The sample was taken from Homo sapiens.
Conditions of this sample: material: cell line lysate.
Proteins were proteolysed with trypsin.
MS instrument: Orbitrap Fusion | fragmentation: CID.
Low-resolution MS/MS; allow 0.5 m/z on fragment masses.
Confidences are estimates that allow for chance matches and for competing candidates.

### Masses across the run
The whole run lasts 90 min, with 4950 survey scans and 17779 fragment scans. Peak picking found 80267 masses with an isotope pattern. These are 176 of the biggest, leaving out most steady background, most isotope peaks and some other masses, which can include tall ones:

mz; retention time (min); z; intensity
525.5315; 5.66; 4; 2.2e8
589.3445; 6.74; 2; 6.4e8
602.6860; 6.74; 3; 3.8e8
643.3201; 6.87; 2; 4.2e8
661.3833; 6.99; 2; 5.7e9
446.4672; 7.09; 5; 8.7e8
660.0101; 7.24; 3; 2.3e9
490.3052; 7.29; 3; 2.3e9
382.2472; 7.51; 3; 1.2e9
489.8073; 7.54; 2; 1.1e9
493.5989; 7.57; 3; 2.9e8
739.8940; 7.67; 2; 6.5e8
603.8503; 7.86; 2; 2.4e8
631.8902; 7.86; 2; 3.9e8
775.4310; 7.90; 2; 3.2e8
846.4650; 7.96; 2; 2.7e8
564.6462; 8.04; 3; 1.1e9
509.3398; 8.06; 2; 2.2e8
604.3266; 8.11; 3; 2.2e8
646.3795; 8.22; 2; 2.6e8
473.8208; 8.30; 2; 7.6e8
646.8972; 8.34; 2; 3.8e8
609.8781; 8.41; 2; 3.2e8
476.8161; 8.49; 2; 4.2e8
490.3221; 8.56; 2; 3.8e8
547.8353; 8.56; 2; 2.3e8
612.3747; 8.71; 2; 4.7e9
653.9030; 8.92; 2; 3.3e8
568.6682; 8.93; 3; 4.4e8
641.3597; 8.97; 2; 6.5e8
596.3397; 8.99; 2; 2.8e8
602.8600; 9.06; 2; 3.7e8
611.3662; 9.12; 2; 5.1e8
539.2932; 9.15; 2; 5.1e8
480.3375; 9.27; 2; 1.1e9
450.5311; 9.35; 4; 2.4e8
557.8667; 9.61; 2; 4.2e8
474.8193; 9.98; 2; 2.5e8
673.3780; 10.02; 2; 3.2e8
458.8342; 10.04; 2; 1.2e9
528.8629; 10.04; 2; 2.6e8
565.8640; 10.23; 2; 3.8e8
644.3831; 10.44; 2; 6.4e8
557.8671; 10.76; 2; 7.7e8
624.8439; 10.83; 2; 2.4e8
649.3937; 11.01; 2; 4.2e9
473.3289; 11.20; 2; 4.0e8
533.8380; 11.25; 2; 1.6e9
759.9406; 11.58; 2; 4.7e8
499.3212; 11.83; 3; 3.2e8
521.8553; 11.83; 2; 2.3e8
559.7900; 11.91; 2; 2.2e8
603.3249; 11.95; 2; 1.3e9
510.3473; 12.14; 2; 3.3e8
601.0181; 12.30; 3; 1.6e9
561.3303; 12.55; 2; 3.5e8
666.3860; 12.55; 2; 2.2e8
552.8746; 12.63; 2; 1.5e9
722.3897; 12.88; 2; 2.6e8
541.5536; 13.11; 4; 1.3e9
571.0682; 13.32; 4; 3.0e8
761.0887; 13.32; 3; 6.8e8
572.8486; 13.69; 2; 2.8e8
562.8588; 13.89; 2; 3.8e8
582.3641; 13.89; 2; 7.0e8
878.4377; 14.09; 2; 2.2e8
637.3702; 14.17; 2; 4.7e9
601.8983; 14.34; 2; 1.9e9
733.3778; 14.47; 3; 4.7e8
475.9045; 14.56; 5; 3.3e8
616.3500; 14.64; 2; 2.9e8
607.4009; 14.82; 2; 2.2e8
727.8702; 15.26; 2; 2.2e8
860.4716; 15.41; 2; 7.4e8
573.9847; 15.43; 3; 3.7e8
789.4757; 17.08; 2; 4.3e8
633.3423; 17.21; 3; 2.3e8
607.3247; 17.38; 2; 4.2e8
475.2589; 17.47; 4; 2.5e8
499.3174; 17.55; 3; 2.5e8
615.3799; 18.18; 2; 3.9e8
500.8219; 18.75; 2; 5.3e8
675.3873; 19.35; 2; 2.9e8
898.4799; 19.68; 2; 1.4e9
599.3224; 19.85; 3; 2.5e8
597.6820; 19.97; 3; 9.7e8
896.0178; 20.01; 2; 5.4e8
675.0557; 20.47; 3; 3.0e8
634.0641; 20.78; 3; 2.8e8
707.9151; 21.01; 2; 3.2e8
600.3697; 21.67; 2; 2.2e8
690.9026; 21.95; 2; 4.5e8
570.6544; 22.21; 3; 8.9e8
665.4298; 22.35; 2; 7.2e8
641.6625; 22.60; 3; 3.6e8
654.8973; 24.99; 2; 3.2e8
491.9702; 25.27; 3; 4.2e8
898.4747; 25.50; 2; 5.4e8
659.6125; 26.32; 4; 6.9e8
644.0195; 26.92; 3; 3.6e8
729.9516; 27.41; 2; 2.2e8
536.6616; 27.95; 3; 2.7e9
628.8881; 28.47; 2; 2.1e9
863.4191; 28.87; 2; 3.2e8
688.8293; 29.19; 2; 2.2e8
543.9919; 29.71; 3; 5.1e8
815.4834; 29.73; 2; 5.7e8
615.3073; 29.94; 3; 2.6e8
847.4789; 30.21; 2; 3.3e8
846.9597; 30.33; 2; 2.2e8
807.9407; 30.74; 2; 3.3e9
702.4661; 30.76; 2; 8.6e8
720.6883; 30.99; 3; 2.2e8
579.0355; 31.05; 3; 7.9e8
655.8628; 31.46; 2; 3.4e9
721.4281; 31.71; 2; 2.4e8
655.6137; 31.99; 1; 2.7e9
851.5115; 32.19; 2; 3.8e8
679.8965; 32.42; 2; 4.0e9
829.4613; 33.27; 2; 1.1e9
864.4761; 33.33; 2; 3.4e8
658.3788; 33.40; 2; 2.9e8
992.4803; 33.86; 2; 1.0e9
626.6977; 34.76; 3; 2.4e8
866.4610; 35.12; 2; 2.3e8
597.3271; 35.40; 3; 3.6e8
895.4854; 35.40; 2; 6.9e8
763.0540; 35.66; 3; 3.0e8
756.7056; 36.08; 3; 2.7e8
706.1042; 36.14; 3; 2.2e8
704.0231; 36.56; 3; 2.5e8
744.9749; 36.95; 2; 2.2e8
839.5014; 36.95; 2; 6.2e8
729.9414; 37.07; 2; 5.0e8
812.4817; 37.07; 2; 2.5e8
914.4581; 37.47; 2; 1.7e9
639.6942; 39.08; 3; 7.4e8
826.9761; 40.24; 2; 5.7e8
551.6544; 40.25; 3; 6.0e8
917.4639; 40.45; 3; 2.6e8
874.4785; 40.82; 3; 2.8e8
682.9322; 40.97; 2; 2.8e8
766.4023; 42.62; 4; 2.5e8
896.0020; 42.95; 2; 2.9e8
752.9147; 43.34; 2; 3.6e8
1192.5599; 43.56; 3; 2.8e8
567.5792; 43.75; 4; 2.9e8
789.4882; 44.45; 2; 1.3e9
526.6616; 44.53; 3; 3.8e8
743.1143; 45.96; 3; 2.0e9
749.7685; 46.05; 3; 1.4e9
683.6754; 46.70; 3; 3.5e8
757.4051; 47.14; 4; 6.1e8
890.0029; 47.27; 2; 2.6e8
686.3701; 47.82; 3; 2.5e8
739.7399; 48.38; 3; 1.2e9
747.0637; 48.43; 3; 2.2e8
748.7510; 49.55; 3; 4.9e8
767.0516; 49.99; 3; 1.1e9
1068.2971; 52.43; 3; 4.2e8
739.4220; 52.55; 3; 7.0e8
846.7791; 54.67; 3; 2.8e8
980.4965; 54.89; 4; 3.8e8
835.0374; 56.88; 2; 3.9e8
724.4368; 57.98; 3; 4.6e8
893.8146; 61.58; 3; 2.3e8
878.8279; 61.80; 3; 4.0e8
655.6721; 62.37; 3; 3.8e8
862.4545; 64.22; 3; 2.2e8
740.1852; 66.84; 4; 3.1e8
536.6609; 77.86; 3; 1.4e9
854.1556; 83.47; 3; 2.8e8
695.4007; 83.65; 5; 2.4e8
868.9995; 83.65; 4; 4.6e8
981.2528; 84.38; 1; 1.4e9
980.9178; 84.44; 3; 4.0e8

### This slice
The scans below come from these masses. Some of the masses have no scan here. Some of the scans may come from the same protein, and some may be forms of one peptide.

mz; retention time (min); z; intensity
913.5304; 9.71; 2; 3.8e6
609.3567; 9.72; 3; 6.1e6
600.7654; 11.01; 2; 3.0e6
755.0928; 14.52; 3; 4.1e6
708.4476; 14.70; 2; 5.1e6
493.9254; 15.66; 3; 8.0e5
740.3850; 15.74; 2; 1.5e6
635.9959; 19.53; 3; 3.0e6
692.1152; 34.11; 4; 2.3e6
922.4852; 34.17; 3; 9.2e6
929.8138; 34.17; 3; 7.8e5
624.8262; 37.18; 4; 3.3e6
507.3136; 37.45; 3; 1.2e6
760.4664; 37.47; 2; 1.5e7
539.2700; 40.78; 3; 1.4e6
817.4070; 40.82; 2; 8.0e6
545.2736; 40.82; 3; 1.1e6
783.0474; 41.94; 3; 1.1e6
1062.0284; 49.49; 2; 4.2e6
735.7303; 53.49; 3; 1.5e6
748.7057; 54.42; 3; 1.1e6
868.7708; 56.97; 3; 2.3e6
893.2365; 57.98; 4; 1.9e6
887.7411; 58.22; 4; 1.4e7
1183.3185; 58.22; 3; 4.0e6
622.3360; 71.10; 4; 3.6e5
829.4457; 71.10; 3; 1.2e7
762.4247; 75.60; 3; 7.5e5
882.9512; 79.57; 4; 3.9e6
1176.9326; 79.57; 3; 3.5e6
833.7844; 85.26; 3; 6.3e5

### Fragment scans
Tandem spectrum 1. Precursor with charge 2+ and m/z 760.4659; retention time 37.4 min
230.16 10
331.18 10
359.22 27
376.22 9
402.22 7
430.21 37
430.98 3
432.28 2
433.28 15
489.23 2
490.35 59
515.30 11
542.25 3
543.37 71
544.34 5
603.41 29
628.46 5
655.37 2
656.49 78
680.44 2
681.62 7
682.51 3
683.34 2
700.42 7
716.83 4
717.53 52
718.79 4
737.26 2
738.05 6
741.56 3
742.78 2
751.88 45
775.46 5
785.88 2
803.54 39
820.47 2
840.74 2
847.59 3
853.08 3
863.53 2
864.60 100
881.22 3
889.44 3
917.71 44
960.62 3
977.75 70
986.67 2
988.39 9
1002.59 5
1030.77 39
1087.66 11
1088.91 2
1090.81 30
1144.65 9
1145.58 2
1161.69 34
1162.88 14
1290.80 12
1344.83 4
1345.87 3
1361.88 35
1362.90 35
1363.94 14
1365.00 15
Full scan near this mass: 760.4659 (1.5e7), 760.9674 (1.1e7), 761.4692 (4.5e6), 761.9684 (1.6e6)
Best candidate: [+229.1629]-EALLFNLGGK[+229.1629] [secure, 99%]
Fragment assignments: 376.22 y1, 433.28 y2, 490.35 y3, 603.41 y4, 717.53 y5, 864.60 y6, 977.75 y7, 1090.81 y8, 1161.69 y9, 359.22 b1, 430.21 b2, 543.37 b3, 656.49 b4, 803.54 b5, 917.71 b6, 1030.77 b7, 1087.66 b8, 1144.65 b9, 700.42 y5-NH3, 847.59 y6-NH3, 960.62 y7-NH3, 331.18 a1, 402.22 a2, 515.30 a3, 628.46 a4, 775.46 a5, 1002.59 a7, 751.88 p-H2O^2+, 544.34 b3 isotope, 1145.58 b9 isotope, 1162.88 y9 isotope

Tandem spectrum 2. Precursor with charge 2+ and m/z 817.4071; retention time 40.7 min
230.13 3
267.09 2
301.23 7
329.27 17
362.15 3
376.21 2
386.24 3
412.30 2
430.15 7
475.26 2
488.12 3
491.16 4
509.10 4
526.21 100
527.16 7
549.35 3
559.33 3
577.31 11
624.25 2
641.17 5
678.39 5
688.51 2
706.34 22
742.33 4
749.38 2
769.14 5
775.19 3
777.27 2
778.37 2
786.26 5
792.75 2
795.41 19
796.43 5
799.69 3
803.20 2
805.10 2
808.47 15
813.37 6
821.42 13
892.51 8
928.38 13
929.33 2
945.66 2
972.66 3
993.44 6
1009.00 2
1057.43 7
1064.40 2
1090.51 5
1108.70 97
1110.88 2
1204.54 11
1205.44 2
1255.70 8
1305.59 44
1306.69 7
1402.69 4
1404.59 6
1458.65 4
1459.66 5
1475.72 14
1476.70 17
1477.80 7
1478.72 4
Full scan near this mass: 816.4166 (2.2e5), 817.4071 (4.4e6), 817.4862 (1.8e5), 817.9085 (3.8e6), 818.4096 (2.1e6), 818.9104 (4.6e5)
Best candidate: [+229.1629]-VTFEDATDFFGR [secure, 99%]
Fragment assignments: 526.21 y4, 641.17 y5, 742.33 y6, 813.37 y7, 928.38 y8, 1057.43 y9, 1204.54 y10, 1305.59 y11, 329.27 b1, 430.15 b2, 577.31 b3, 706.34 b4, 821.42 b5, 892.51 b6, 993.44 b7, 1108.70 b8, 1255.70 b9, 1402.69 b10, 1459.66 b11, 362.15 y3-NH3, 624.25 y5-NH3, 795.41 y7-H2O, 412.30 b2-H2O, 559.33 b3-H2O, 688.51 b4-H2O, 1090.51 b8-H2O, 301.23 a1, 549.35 a3, 678.39 a4, 808.47 p-H2O^2+, 527.16 y4 isotope, 929.33 y8 isotope, 1205.44 y10 isotope, 1306.69 y11 isotope

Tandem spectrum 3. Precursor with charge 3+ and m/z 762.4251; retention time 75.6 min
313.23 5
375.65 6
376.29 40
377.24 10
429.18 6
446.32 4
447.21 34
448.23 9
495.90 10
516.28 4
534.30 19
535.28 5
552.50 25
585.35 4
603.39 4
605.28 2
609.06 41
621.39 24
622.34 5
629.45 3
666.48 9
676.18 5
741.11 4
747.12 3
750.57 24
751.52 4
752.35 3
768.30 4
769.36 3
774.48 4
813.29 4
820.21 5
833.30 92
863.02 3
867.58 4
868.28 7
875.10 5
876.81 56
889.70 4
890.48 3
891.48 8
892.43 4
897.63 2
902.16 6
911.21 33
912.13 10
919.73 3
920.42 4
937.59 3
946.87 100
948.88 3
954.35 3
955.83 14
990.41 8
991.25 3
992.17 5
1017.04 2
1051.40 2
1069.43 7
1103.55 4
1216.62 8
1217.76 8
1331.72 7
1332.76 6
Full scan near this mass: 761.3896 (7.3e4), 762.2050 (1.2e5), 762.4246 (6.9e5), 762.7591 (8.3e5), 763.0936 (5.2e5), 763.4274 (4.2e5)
Best candidate: [+229.1629]-GNVEYVVLLDWFSSAK[+229.1629] [secure, 99%]
Fragment assignments: 376.29 y1, 447.21 y2, 534.30 y3, 621.39 y4, 768.30 y5, 954.35 y6, 1069.43 y7, 629.45 b4, 891.48 b6, 990.41 b7, 495.90 b7^2+, 1103.55 b8, 552.50 b8^2+, 1216.62 b9, 609.06 b9^2+, 1331.72 b10, 666.48 b10^2+, 833.30 b12^2+, 876.81 b13^2+, 955.83 b15^2+, 516.28 y3-H2O, 603.39 y4-H2O, 1051.40 y7-H2O, 911.21 b14-H2O^2+, 946.87 b15-H2O^2+, 750.57 b11-H2O^2+ or y5-H2O, 377.24 y1 isotope, 448.23 y2 isotope, 622.34 y4 isotope, 892.43 b6 isotope, 991.25 b7 isotope, 1332.76 b10 isotope

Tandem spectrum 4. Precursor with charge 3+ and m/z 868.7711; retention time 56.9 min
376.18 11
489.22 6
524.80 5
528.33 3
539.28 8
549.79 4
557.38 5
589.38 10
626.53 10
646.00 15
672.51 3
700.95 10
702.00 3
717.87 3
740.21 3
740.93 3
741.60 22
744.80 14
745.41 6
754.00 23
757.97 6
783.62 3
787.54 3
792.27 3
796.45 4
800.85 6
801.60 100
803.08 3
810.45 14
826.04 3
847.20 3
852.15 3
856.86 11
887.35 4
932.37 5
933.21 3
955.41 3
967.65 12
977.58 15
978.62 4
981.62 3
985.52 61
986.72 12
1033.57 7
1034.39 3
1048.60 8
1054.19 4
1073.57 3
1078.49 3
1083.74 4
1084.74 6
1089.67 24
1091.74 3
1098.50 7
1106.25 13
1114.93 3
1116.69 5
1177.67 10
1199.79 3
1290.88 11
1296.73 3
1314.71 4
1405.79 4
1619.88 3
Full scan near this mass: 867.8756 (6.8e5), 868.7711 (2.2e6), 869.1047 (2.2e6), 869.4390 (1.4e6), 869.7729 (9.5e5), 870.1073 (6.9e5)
Best candidate: [+229.1629]-TAFDEAIAELDTLN[+0.9840]EDSYK[+229.1629] [secure, 98%]
Fragment assignments: 376.18 y1, 539.28 y2, 626.53 y3, 741.60 y4, 985.52 y6, 1098.50 y7, 549.79 y7^2+, 1199.79 y8, 1314.71 y9, 977.58 b7, 1048.60 b8, 1177.67 b9, 589.38 b9^2+, 1290.88 b10, 646.00 b10^2+, 1405.79 b11, 754.00 b12^2+, 1619.88 b13, 810.45 b13^2+, 1033.57 b17^2+, 967.65 y6-H2O, 744.80 b12-H2O^2+, 801.60 b13-H2O^2+, 1106.25 b18-H2O^2+, 978.62 b7 isotope

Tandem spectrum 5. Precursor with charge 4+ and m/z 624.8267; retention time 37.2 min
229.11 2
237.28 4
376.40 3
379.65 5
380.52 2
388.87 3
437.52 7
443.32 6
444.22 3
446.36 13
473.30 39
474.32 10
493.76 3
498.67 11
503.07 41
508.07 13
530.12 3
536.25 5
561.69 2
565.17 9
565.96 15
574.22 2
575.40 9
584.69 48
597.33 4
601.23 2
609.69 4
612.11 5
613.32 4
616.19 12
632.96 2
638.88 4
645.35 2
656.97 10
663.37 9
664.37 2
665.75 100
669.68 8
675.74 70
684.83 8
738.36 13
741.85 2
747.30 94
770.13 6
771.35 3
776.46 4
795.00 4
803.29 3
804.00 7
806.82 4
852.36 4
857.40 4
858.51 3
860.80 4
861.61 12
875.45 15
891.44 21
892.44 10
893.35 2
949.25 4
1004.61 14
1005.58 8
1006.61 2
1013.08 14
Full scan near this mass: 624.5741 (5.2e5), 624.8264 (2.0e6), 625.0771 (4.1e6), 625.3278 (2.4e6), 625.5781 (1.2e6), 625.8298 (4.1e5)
Best candidate: [+229.1629]-SMGGTLDLYSIDEHFQPK[+229.1629] [secure, 99%]
Fragment assignments: 376.40 y1, 473.30 y2, 508.07 y6^2+, 665.75 y9^2+, 747.30 y10^2+, 498.67 y10^3+, 663.37 b5, 776.46 b6, 891.44 b7, 446.36 b7^2+, 1004.61 b8, 503.07 b8^2+, 584.69 b9^2+, 684.83 b11^2+, 741.85 b12^2+, 645.35 b5-H2O, 575.40 b9-H2O^2+, 675.74 b11-H2O^2+, 738.36 y10-NH3^2+ or y10-H2O^2+, 474.32 y2 isotope, 664.37 b5 isotope, 892.44 b7 isotope, 1005.58 b8 isotope

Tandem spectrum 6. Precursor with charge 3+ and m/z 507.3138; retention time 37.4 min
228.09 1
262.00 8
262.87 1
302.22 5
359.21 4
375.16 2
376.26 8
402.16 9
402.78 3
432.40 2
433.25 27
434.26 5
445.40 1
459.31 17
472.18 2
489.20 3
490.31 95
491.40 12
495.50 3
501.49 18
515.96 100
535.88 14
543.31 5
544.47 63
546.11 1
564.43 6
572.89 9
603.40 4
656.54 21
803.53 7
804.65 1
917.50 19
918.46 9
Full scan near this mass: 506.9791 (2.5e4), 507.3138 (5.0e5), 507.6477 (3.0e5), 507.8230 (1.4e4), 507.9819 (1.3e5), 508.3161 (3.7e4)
Same neutral mass as scan 1, at another charge and at about the same time. Shared peaks include scan 1's b3, b4, b5, b6, y1, y2, y3 and y4.
Best candidate: [+229.1629]-EALLFNLGGK[+229.1629] [secure, 99%]
Fragment assignments: 376.26 y1, 433.25 y2, 490.31 y3, 603.40 y4, 302.22 y4^2+, 489.20 y7^2+, 543.31 b3, 656.54 b4, 803.53 b5, 917.50 b6, 459.31 b6^2+, 515.96 b7^2+, 544.47 b8^2+, 402.16 b5^2+ or a2, 501.49 p-H2O^3+, 434.26 y2 isotope, 491.40 y3 isotope, 804.65 b5 isotope, 918.46 b6 isotope

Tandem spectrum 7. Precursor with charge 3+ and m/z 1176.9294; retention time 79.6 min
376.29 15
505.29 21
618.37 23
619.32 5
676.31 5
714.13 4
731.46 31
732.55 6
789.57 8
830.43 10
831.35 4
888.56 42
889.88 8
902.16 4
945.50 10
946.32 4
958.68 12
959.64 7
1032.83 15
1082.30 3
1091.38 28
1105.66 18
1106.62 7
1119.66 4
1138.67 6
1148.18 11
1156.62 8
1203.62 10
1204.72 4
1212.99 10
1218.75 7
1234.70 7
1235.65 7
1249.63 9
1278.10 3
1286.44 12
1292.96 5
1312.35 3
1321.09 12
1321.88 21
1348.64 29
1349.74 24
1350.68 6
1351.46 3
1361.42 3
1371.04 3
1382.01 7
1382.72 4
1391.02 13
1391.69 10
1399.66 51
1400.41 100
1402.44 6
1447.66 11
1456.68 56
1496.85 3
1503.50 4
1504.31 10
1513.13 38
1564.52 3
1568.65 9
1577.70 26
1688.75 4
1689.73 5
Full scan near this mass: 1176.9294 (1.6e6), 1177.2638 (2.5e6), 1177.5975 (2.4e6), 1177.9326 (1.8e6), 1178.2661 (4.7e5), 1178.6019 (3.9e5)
Best candidate: [+229.1629]-SPFDIVGSSDNPDQNTEDYLFQVILEK[+229.1629] [secure, 99%]
Fragment assignments: 376.29 y1, 505.29 y2, 618.37 y3, 731.46 y4, 830.43 y5, 958.68 y6, 1105.66 y7, 1218.75 y8, 1496.85 y10, 1091.38 y16^2+, 1148.18 y17^2+, 1321.09 y21^2+, 676.31 b4, 888.56 b6, 945.50 b7, 1119.66 b9, 1234.70 b10, 1348.64 b11, 1688.75 b14, 902.16 b15^2+, 1212.99 b20^2+, 1286.44 b21^2+, 1399.66 b23^2+, 1456.68 b24^2+, 1513.13 b25^2+, 1577.70 b26^2+, 1203.62 b20-H2O^2+, 1447.66 b24-H2O^2+ or b24-NH3^2+, 619.32 y3 isotope, 732.55 y4 isotope, 831.35 y5 isotope, 946.32 b7 isotope, 959.64 y6 isotope, 1106.62 y7 isotope, 1349.74 b11 isotope

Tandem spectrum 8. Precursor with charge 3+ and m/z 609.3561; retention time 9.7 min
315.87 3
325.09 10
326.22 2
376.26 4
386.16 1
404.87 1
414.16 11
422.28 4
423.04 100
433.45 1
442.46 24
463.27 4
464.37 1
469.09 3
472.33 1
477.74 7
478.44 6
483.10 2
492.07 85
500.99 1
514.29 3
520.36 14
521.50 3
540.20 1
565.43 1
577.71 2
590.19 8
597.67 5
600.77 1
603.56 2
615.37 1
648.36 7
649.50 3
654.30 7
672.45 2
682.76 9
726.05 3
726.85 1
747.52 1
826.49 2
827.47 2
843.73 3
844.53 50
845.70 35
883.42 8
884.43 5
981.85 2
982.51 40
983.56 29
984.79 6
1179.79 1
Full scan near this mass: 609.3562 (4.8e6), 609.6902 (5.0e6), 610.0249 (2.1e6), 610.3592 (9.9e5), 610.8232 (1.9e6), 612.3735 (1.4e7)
Best candidate: [+229.1629]-ANVTGPGGVPVQGSK[+229.1629] [secure, 99%]
Fragment assignments: 376.26 y1, 463.27 y2, 520.36 y3, 648.36 y4, 325.09 y4^2+, 844.53 y6, 423.04 y6^2+, 514.29 b3, 615.37 b4, 672.45 b5, 414.16 b7^2+, 883.42 b8, 442.46 b8^2+, 982.51 b9, 492.07 b9^2+, 682.76 b13^2+, 726.05 b14^2+, 464.37 y2 isotope, 521.50 y3 isotope, 649.50 y4 isotope, 845.70 y6 isotope, 884.43 b8 isotope, 983.56 b9 isotope

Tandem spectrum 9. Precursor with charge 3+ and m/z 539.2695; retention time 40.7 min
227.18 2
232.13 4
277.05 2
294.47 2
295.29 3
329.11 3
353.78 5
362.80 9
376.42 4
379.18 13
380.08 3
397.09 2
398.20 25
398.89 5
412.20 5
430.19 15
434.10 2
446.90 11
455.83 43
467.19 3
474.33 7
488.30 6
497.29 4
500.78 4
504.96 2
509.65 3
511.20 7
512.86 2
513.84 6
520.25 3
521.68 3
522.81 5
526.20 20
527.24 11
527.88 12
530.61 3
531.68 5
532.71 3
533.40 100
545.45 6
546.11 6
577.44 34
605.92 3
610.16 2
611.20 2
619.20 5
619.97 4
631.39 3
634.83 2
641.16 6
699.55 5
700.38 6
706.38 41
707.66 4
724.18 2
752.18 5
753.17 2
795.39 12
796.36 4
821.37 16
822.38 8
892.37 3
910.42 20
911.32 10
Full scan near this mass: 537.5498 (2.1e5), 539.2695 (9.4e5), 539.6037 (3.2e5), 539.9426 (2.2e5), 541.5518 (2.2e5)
Relative to scan 2, the neutral mass is about 18.01 Da lighter. Shared peaks include scan 2's b1, b2, b3, b4, b5 and y4. Moved by the same mass: that scan's y7 to 795.39, y8 to 910.42.
Best candidate: [+229.1629]-VTFEDAT[-18.0106]DFFGR [favoured, 80%]; [+229.1629]-VTFEDATD[-18.0106]FFGR [outside chance, 10%]
These differ only in where the modification sits.
Fragment assignments (first sequence): 232.13 y2, 379.18 y3, 526.20 y4, 362.80 y6^2+, 795.39 y7, 398.20 y7^2+, 910.42 y8, 455.83 y8^2+, 520.25 y9^2+, 329.11 b1, 430.19 b2, 577.44 b3, 706.38 b4, 821.37 b5, 446.90 b6^2+ or y8-H2O^2+, 533.40 p-H2O^3+, 380.08 y3 isotope, 796.36 y7 isotope, 822.38 b5 isotope, 911.32 y8 isotope

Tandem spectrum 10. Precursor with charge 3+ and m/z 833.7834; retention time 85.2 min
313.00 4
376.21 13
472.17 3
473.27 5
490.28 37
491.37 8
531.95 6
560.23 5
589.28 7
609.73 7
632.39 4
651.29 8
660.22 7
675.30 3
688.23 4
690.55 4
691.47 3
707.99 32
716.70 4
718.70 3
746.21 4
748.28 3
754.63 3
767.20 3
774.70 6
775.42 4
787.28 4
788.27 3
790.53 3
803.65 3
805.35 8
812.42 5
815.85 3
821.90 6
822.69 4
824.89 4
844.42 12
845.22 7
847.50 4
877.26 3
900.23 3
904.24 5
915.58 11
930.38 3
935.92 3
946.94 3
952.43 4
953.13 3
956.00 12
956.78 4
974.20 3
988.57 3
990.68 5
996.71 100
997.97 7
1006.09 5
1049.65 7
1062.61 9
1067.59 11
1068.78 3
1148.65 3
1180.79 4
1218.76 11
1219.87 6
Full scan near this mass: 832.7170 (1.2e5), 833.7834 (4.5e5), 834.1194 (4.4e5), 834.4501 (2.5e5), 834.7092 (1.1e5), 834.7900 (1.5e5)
Best candidate: [+229.1629]-TDEIGVAFGVTIDFDTVNK[+229.1629] [secure, 99%]
Fragment assignments: 376.21 y1, 490.28 y2, 589.28 y3, 805.35 y5, 952.43 y6, 1067.59 y7, 688.23 b4, 844.42 b6, 915.58 b7, 1218.76 b10, 956.00 b16^2+, 473.27 y2-NH3, 651.29 b11-H2O^2+, 707.99 b12-H2O^2+, 996.71 b17-H2O^2+, 1062.61 b8 or b18^2+, 491.37 y2 isotope, 1068.78 y7 isotope, 1219.87 b10 isotope

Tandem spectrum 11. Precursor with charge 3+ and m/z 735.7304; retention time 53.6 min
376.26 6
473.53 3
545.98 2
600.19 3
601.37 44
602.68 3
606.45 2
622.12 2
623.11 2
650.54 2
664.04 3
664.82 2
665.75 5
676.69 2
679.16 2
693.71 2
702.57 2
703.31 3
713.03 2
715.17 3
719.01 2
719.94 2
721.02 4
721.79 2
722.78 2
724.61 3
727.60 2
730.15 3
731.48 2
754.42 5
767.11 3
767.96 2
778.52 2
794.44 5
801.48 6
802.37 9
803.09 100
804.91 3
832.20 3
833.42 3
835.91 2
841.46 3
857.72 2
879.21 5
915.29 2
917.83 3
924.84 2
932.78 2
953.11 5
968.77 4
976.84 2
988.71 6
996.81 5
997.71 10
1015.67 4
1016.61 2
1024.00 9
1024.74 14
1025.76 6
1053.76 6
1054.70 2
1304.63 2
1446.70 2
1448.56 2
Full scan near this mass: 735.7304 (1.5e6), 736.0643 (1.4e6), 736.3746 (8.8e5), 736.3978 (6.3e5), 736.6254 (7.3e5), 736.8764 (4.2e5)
Best candidate: [+229.1629]-AAYNVTLLNFMDPQK[+229.1629] plus a sodium ion in place of a proton (+21.982 Da), site not determined [probable, 90%]
Fragment assignments: 376.26 y1, 601.37 y3, 679.16 y9^2+, 835.91 y12^2+, 953.11 y14^2+, 803.09 b12^2+

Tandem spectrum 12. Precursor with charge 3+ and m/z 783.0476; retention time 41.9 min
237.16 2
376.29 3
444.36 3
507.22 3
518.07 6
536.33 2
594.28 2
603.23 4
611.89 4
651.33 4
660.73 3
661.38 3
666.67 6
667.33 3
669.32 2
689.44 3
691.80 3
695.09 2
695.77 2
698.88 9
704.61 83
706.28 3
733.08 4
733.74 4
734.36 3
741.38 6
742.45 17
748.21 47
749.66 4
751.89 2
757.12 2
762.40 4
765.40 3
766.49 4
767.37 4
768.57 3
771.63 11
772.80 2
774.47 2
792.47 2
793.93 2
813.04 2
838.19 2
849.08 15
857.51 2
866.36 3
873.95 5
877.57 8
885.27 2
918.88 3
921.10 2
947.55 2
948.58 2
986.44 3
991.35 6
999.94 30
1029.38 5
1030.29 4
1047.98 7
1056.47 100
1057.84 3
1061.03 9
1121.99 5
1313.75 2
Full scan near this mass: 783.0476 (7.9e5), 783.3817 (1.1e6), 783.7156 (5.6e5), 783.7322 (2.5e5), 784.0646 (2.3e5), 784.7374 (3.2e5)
Best candidate: [+229.1629]-RGSDELFSTC[+57.0215]VTNGPFIMS [secure, 99%]
Fragment assignments: 237.16 y2, 594.28 y5, 651.33 y6, 765.40 y7, 866.36 y8, 774.47 b5, 444.36 b6^2+, 611.89 b9^2+, 691.80 b10^2+, 741.38 b11^2+, 849.08 b13^2+, 877.57 b14^2+, 999.94 b16^2+, 1056.47 b17^2+, 748.21 y7-NH3 or b18^3+

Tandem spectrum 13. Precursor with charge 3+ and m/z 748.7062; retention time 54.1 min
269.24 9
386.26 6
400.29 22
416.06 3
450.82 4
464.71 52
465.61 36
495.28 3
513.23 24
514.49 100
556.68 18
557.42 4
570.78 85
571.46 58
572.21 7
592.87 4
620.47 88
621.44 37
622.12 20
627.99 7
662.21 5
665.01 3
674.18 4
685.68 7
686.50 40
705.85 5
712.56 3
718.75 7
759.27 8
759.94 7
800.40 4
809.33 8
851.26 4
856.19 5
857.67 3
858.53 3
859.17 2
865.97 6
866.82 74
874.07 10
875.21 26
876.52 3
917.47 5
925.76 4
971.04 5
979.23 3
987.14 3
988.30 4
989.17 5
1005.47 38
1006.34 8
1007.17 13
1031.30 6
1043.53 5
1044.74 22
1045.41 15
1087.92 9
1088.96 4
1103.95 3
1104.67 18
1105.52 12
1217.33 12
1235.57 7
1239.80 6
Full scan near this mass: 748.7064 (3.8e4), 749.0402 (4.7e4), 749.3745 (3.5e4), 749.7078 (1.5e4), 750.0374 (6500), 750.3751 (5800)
Best candidate: [+229.1629]-TPFSHEVIVMDMDPFLH [secure, 99%]
Fragment assignments: 269.24 y2, 416.06 y3, 513.23 y4, 759.27 y6, 874.07 y7, 1005.47 y8, 1104.67 y9, 1217.33 y10, 662.21 b4, 464.71 b6^2+, 514.49 b7^2+, 570.78 b8^2+, 1239.80 b9, 620.47 b9^2+, 866.82 b13^2+, 1044.74 b16^2+, 495.28 y4-H2O, 400.29 b5^2+ or a2, 1006.34 y8 isotope, 1105.52 y9 isotope

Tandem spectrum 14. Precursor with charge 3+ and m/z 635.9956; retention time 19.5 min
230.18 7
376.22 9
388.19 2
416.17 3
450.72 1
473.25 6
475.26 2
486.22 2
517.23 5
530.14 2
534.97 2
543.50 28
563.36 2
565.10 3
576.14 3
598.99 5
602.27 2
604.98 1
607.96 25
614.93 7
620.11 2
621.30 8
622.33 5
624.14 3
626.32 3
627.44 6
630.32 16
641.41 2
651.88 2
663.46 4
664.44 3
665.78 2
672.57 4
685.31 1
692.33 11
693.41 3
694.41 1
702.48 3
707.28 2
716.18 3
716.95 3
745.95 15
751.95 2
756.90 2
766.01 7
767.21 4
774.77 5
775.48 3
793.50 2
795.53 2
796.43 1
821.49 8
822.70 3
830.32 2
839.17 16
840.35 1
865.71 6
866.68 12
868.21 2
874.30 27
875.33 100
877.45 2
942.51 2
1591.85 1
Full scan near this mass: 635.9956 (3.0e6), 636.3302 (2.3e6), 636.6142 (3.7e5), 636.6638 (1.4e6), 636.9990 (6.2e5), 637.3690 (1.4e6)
Best candidate: no reliable match

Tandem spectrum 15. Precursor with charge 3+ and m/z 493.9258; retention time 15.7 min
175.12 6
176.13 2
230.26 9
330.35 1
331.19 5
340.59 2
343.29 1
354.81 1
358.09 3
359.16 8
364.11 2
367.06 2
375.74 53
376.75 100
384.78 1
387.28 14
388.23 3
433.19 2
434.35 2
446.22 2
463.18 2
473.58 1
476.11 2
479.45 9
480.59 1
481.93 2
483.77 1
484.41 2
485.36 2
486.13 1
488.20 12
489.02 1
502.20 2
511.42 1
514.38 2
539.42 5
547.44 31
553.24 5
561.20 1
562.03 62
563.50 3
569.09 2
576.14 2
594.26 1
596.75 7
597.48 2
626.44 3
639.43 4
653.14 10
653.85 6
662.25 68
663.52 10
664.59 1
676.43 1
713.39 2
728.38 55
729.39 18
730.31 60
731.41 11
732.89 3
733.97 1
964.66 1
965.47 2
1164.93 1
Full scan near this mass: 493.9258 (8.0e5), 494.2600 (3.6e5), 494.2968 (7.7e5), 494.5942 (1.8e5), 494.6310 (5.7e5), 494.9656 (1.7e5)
Best candidate: [+229.1629]-LNGTDPEDVIR with a sodium ion in place of a proton (+21.982 Da); the site is not settled [probable, 90%]
Fragment assignments: 175.12 y1, 387.28 y3, 375.74 y6^2+, 730.31 b5, 547.44 b8^2+, 596.75 b9^2+, 653.14 y5 or b10^2+, 488.20 p-H2O^3+, 388.23 y3 isotope, 731.41 b5 isotope

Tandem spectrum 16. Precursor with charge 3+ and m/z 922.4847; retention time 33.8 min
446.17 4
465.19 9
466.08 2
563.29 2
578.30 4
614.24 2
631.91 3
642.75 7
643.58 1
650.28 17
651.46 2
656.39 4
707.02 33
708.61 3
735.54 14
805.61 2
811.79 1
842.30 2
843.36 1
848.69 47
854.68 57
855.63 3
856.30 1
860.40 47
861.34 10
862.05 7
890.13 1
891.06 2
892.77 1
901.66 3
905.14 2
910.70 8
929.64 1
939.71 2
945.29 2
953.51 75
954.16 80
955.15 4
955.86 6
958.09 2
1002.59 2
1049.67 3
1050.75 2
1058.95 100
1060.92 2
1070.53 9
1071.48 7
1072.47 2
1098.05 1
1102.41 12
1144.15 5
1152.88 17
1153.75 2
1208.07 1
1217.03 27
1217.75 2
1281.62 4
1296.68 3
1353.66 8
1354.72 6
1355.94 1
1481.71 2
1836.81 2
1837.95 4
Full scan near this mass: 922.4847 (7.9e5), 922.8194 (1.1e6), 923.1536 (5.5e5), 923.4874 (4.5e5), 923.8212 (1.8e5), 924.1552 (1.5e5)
Best candidate: [+229.1629]-AAAEK[+229.1629]PEEQGPEPLPISTQEW [secure, 99%]
Fragment assignments: 650.28 y5, 860.40 y7, 1070.53 y9, 1296.68 y11, 1353.66 y12, 1481.71 y13, 1836.81 y16, 465.19 b5^2+, 578.30 b7^2+, 642.75 b8^2+, 707.02 b9^2+, 735.54 b10^2+, 848.69 b12^2+, 953.51 b14^2+, 1058.95 b16^2+, 1102.41 b17^2+, 1152.88 b18^2+, 1217.03 b19^2+, 1281.62 b20^2+, 1049.67 b16-H2O^2+, 901.66 a5, 651.46 y5 isotope, 861.34 y7 isotope, 1071.48 y9 isotope, 1354.72 y12 isotope

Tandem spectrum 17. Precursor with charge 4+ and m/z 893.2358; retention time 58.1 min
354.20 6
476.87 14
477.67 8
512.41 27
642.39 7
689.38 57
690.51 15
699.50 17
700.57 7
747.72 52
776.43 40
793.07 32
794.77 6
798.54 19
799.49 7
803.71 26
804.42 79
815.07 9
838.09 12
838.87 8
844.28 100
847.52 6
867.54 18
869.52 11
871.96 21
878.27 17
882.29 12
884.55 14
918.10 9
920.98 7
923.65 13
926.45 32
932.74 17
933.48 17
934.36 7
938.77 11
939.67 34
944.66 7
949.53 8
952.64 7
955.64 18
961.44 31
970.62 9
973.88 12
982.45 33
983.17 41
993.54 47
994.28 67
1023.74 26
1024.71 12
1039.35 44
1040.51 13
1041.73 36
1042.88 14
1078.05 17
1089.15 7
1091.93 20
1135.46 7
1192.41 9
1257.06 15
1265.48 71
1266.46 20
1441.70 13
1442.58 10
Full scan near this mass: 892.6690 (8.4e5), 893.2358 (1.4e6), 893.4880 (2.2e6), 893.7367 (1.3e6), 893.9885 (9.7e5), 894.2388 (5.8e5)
Best candidate: none found

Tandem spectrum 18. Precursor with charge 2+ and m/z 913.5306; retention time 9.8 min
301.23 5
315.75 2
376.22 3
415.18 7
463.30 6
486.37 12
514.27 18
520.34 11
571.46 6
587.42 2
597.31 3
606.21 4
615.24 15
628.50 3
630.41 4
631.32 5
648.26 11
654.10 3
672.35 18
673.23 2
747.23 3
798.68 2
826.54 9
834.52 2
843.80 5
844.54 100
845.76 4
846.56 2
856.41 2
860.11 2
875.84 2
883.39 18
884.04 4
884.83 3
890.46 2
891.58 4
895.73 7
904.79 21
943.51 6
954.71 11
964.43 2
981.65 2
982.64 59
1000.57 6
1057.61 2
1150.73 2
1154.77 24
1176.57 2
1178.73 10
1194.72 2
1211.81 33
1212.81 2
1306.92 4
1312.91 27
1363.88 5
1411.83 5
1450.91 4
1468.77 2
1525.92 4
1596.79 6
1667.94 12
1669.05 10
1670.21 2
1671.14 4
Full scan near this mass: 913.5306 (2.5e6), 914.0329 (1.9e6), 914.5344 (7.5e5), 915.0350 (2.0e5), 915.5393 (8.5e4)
Same neutral mass as scan 8, in a different charge state and at about the same time. Recurring here: that scan's b5, b8, b9, y1, y2, y3, y4 and y6.
Best candidate: [+229.1629]-ANVTGPGGVPVQGSK[+229.1629] [secure, 99%]
Fragment assignments: 376.22 y1, 463.30 y2, 520.34 y3, 648.26 y4, 844.54 y6, 943.51 y7, 1000.57 y8, 1057.61 y9, 1154.77 y10, 1211.81 y11, 1312.91 y12, 1411.83 y13, 1525.92 y14, 301.23 b1, 415.18 b2, 514.27 b3, 615.24 b4, 672.35 b5, 826.54 b7, 883.39 b8, 982.64 b9, 1178.73 b11, 1306.92 b12, 1363.88 b13, 1450.91 b14, 630.41 y4-H2O, 631.32 y4-NH3, 597.31 b4-H2O, 486.37 a3, 904.79 p-H2O^2+, 673.23 b5 isotope, 1212.81 y11 isotope

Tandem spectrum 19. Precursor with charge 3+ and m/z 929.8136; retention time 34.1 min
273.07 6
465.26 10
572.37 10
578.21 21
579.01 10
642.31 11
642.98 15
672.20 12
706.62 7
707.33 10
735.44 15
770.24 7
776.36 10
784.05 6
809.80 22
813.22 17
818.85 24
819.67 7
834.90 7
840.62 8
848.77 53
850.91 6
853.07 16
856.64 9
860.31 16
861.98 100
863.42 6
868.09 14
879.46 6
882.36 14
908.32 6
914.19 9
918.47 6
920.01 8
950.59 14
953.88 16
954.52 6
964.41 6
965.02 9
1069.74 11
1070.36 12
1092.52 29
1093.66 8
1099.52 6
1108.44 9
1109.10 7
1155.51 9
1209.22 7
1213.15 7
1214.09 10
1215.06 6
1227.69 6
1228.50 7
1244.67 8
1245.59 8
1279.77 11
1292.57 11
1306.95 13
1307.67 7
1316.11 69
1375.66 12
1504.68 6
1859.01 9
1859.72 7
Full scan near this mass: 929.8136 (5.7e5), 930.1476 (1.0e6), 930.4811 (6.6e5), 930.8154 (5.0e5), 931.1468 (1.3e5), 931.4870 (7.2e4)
Relative to scan 16, this peptide measures about 21.99 Da heavier. Recurring here: scan 16's b5^2+, b7^2+, b8^2+, b9^2+, b10^2+, y7 and y9. Moved by the same mass, divided by the ion's charge: scan 16's b14^2+ to 964.41, b16^2+ to 1069.74, b19^2+ to 1227.69, b20^2+ to 1292.57, y12 to 1375.66.
Best candidate: [+229.1629]-AAAEK[+229.1629]PEEQGPEPLPISTQEW with a sodium ion in place of a proton (+21.982 Da) (unlocalised) [probable, 90%]
Fragment assignments: 860.31 y7, 1070.36 y9, 1375.66 y12, 1859.01 y16, 1108.44 y17^2+, 572.37 b4, 465.26 b5^2+, 1155.51 b7, 578.21 b7^2+, 642.98 b8^2+, 707.33 b9^2+, 735.44 b10^2+, 784.05 b11^2+, 908.32 b13^2+, 964.41 b14^2+, 1069.74 b16^2+, 1227.69 b19^2+, 1292.57 b20^2+, 861.98 b20^3+, 1099.52 y17-H2O^2+, 273.07 a1

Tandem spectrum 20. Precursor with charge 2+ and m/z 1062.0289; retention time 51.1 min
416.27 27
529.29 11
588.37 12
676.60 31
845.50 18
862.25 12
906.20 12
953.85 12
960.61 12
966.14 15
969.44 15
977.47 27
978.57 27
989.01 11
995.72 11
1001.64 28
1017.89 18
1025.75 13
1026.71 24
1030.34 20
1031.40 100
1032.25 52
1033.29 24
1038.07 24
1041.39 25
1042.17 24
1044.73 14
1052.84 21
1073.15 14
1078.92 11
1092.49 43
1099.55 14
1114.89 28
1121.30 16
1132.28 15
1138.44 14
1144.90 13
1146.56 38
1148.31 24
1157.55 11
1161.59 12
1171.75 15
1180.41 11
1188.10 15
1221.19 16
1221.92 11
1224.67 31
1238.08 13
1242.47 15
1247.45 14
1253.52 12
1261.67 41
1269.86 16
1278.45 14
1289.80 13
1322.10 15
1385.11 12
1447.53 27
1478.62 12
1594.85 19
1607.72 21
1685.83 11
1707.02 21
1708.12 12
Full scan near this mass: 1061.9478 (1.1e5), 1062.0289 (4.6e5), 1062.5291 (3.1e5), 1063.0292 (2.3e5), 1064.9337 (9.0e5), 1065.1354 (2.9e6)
Best candidate: [+229.1629]-GELFWDDGESLEVLER [secure, 99%]
Fragment assignments: 845.50 y7, 1031.40 y9, 1146.56 y10, 1261.67 y11, 1447.53 y12, 1594.85 y13, 416.27 b2, 529.29 b3, 676.60 b4, 862.25 b5, 977.47 b6, 1092.49 b7, 1278.45 b9, 1478.62 b11, 1607.72 b12, 1707.02 b13, 1052.84 p-H2O^2+, 1032.25 y9 isotope, 1708.12 b13 isotope

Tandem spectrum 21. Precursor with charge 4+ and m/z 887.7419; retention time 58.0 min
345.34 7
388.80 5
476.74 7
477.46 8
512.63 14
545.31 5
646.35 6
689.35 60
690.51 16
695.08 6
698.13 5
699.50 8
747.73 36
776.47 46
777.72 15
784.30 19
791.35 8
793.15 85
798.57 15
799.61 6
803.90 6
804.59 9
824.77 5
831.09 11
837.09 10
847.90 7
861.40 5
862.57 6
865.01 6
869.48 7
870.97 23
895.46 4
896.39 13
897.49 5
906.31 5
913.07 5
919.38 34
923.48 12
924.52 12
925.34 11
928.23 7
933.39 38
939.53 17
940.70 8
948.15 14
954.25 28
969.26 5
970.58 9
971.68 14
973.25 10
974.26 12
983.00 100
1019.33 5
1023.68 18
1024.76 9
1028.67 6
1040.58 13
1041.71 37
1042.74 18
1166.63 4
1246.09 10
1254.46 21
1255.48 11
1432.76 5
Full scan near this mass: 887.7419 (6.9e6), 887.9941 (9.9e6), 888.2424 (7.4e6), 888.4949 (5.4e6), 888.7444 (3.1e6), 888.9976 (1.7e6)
Best candidate: [+229.1629]-VTVLGVATAPQQVLSNGVPVSNFTYSPDTK[+229.1629] [secure, 99%]
Fragment assignments: 477.46 y2, 689.35 y4, 345.34 y4^2+, 776.47 y5, 388.80 y5^2+, 939.53 y6, 1040.58 y7, 695.08 y10^2+, 793.15 y12^2+, 870.97 y14^2+, 928.23 y15^2+, 971.68 y16^2+, 1254.46 y21^2+, 699.50 b5, 798.57 b6, 869.48 b7, 970.58 b8, 1041.71 b9, 747.73 b13^2+, 933.39 b17^2+, 983.00 b18^2+, 1023.68 b9-H2O, 895.46 b16-H2O^2+, 690.51 y4 isotope, 799.61 b6 isotope, 940.70 y6 isotope, 1024.76 b9-H2O isotope, 1042.74 b9 isotope

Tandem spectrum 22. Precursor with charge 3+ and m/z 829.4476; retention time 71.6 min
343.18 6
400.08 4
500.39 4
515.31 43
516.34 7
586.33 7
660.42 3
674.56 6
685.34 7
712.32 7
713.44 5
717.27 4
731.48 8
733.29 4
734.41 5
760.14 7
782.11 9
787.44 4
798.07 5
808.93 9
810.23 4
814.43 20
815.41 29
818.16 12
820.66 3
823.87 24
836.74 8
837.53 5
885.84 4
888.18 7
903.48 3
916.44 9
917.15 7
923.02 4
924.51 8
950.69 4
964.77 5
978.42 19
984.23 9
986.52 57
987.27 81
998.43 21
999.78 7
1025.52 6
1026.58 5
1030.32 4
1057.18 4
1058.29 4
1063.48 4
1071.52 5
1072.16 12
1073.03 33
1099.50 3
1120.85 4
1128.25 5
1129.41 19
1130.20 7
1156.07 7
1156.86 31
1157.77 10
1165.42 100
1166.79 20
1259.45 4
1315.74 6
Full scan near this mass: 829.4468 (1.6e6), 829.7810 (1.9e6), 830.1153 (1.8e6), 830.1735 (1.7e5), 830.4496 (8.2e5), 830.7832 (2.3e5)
Best candidate: [+229.1629]-LGDAVEQGVINNTVLGYFIGR with a sodium ion in place of a proton (+21.982 Da); the site is not settled [probable, 90%]
Fragment assignments: 712.32 y6, 924.51 y8, 1025.52 y9, 986.52 y18^2+, 1073.03 y20^2+, 343.18 b1, 515.31 b3, 586.33 b4, 685.34 b5, 731.48 b12^2+, 782.11 b13^2+, 888.18 b15^2+, 916.44 b16^2+, 998.43 b17^2+, 1071.52 b18^2+, 1128.25 b19^2+, 1156.86 b20^2+, 823.87 p-H2O^3+, 516.34 b3 isotope, 1026.58 y9 isotope

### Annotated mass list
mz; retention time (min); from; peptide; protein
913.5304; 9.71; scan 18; [+229.1629]-ANVTGPGGVPVQGSK[+229.1629]; YBX1
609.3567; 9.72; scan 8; [+229.1629]-ANVTGPGGVPVQGSK[+229.1629]; YBX1
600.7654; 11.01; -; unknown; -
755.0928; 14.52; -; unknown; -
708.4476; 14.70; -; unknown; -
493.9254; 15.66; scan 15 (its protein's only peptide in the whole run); [+229.1629]-LNGTDPEDVIR, carrying a sodium ion in place of a proton (+21.982 Da) at an undetermined site; MYL12A (or a close relative) (rests on one peptide)
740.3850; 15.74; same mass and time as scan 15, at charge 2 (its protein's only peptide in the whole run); [+229.1629]-LNGTDPEDVIR with a sodium ion in place of a proton (+21.982 Da); the site is not settled; MYL12A (or a close relative) (rests on one peptide)
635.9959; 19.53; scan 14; unknown; -
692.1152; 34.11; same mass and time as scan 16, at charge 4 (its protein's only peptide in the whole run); [+229.1629]-AAAEK[+229.1629]PEEQGPEPLPISTQEW; SINHCAF (rests on one peptide)
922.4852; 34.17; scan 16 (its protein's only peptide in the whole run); [+229.1629]-AAAEK[+229.1629]PEEQGPEPLPISTQEW; SINHCAF (rests on one peptide)
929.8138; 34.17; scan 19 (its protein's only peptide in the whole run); [+229.1629]-AAAEK[+229.1629]PEEQGPEPLPISTQEW and a sodium ion in place of a proton (+21.982 Da), position not fixed by the fragments; SINHCAF (rests on one peptide)
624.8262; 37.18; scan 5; [+229.1629]-SMGGTLDLYSIDEHFQPK[+229.1629]; OGFOD1
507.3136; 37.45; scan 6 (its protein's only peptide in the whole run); [+229.1629]-EALLFNLGGK[+229.1629]; CYB561 (rests on one peptide)
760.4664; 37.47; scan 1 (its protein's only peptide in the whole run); [+229.1629]-EALLFNLGGK[+229.1629]; CYB561 (rests on one peptide)
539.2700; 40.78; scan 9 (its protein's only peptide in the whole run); [+229.1629]-VTFEDAT[-18.0106]DFFGR (site uncertain); NR2C2AP (rests on one peptide)
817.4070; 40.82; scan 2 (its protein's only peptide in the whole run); [+229.1629]-VTFEDATDFFGR; NR2C2AP (rests on one peptide)
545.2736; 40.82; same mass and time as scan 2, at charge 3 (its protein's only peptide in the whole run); [+229.1629]-VTFEDATDFFGR; NR2C2AP (rests on one peptide)
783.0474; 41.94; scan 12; [+229.1629]-RGSDELFSTC[+57.0215]VTNGPFIMS; PTBP1
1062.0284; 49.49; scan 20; [+229.1629]-GELFWDDGESLEVLER; GAA
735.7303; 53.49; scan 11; [+229.1629]-AAYNVTLLNFMDPQK[+229.1629] with a sodium ion in place of a proton (+21.982 Da); the site is not settled; FTO
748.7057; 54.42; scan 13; [+229.1629]-TPFSHEVIVMDMDPFLH; OGFOD1
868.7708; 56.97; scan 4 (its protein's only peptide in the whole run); [+229.1629]-TAFDEAIAELDTLN[+0.9840]EDSYK[+229.1629]; YWHAQ (rests on one peptide)
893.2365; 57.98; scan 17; unknown; -
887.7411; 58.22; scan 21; [+229.1629]-VTVLGVATAPQQVLSNGVPVSNFTYSPDTK[+229.1629]; GAA
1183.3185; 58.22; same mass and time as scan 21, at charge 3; [+229.1629]-VTVLGVATAPQQVLSNGVPVSNFTYSPDTK[+229.1629]; GAA
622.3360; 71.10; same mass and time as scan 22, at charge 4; [+229.1629]-LGDAVEQGVINNTVLGYFIGR + a sodium ion in place of a proton (+21.982 Da) (site open); GARS1
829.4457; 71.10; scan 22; [+229.1629]-LGDAVEQGVINNTVLGYFIGR with a sodium ion in place of a proton (+21.982 Da) (unlocalised); GARS1
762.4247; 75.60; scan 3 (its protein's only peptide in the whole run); [+229.1629]-GNVEYVVLLDWFSSAK[+229.1629]; USP8 (rests on one peptide)
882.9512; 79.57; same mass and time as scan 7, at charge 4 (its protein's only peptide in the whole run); [+229.1629]-SPFDIVGSSDNPDQNTEDYLFQVILEK[+229.1629]; PRKCI (rests on one peptide)
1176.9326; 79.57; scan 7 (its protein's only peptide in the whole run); [+229.1629]-SPFDIVGSSDNPDQNTEDYLFQVILEK[+229.1629]; PRKCI (rests on one peptide)
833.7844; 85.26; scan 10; [+229.1629]-TDEIGVAFGVTIDFDTVNK[+229.1629]; GARS1

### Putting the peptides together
- Scans 5 and 13: 2 peptides of Prolyl 3-hydroxylase OGFOD1 (OGFOD1, Q8N543). These scans cover residues 47-63 and 177-194 of its 542 residues.
- Scans 10 and 22: 2 peptides of Glycine--tRNA ligase (GARS1, P41250). These scans cover residues 392-412 and 661-679 of its 739 residues.
- Scans 20 and 21: 2 peptides of Lysosomal alpha-glucosidase (GAA, P10253). These scans cover residues 855-870 and 904-933 of its 952 residues.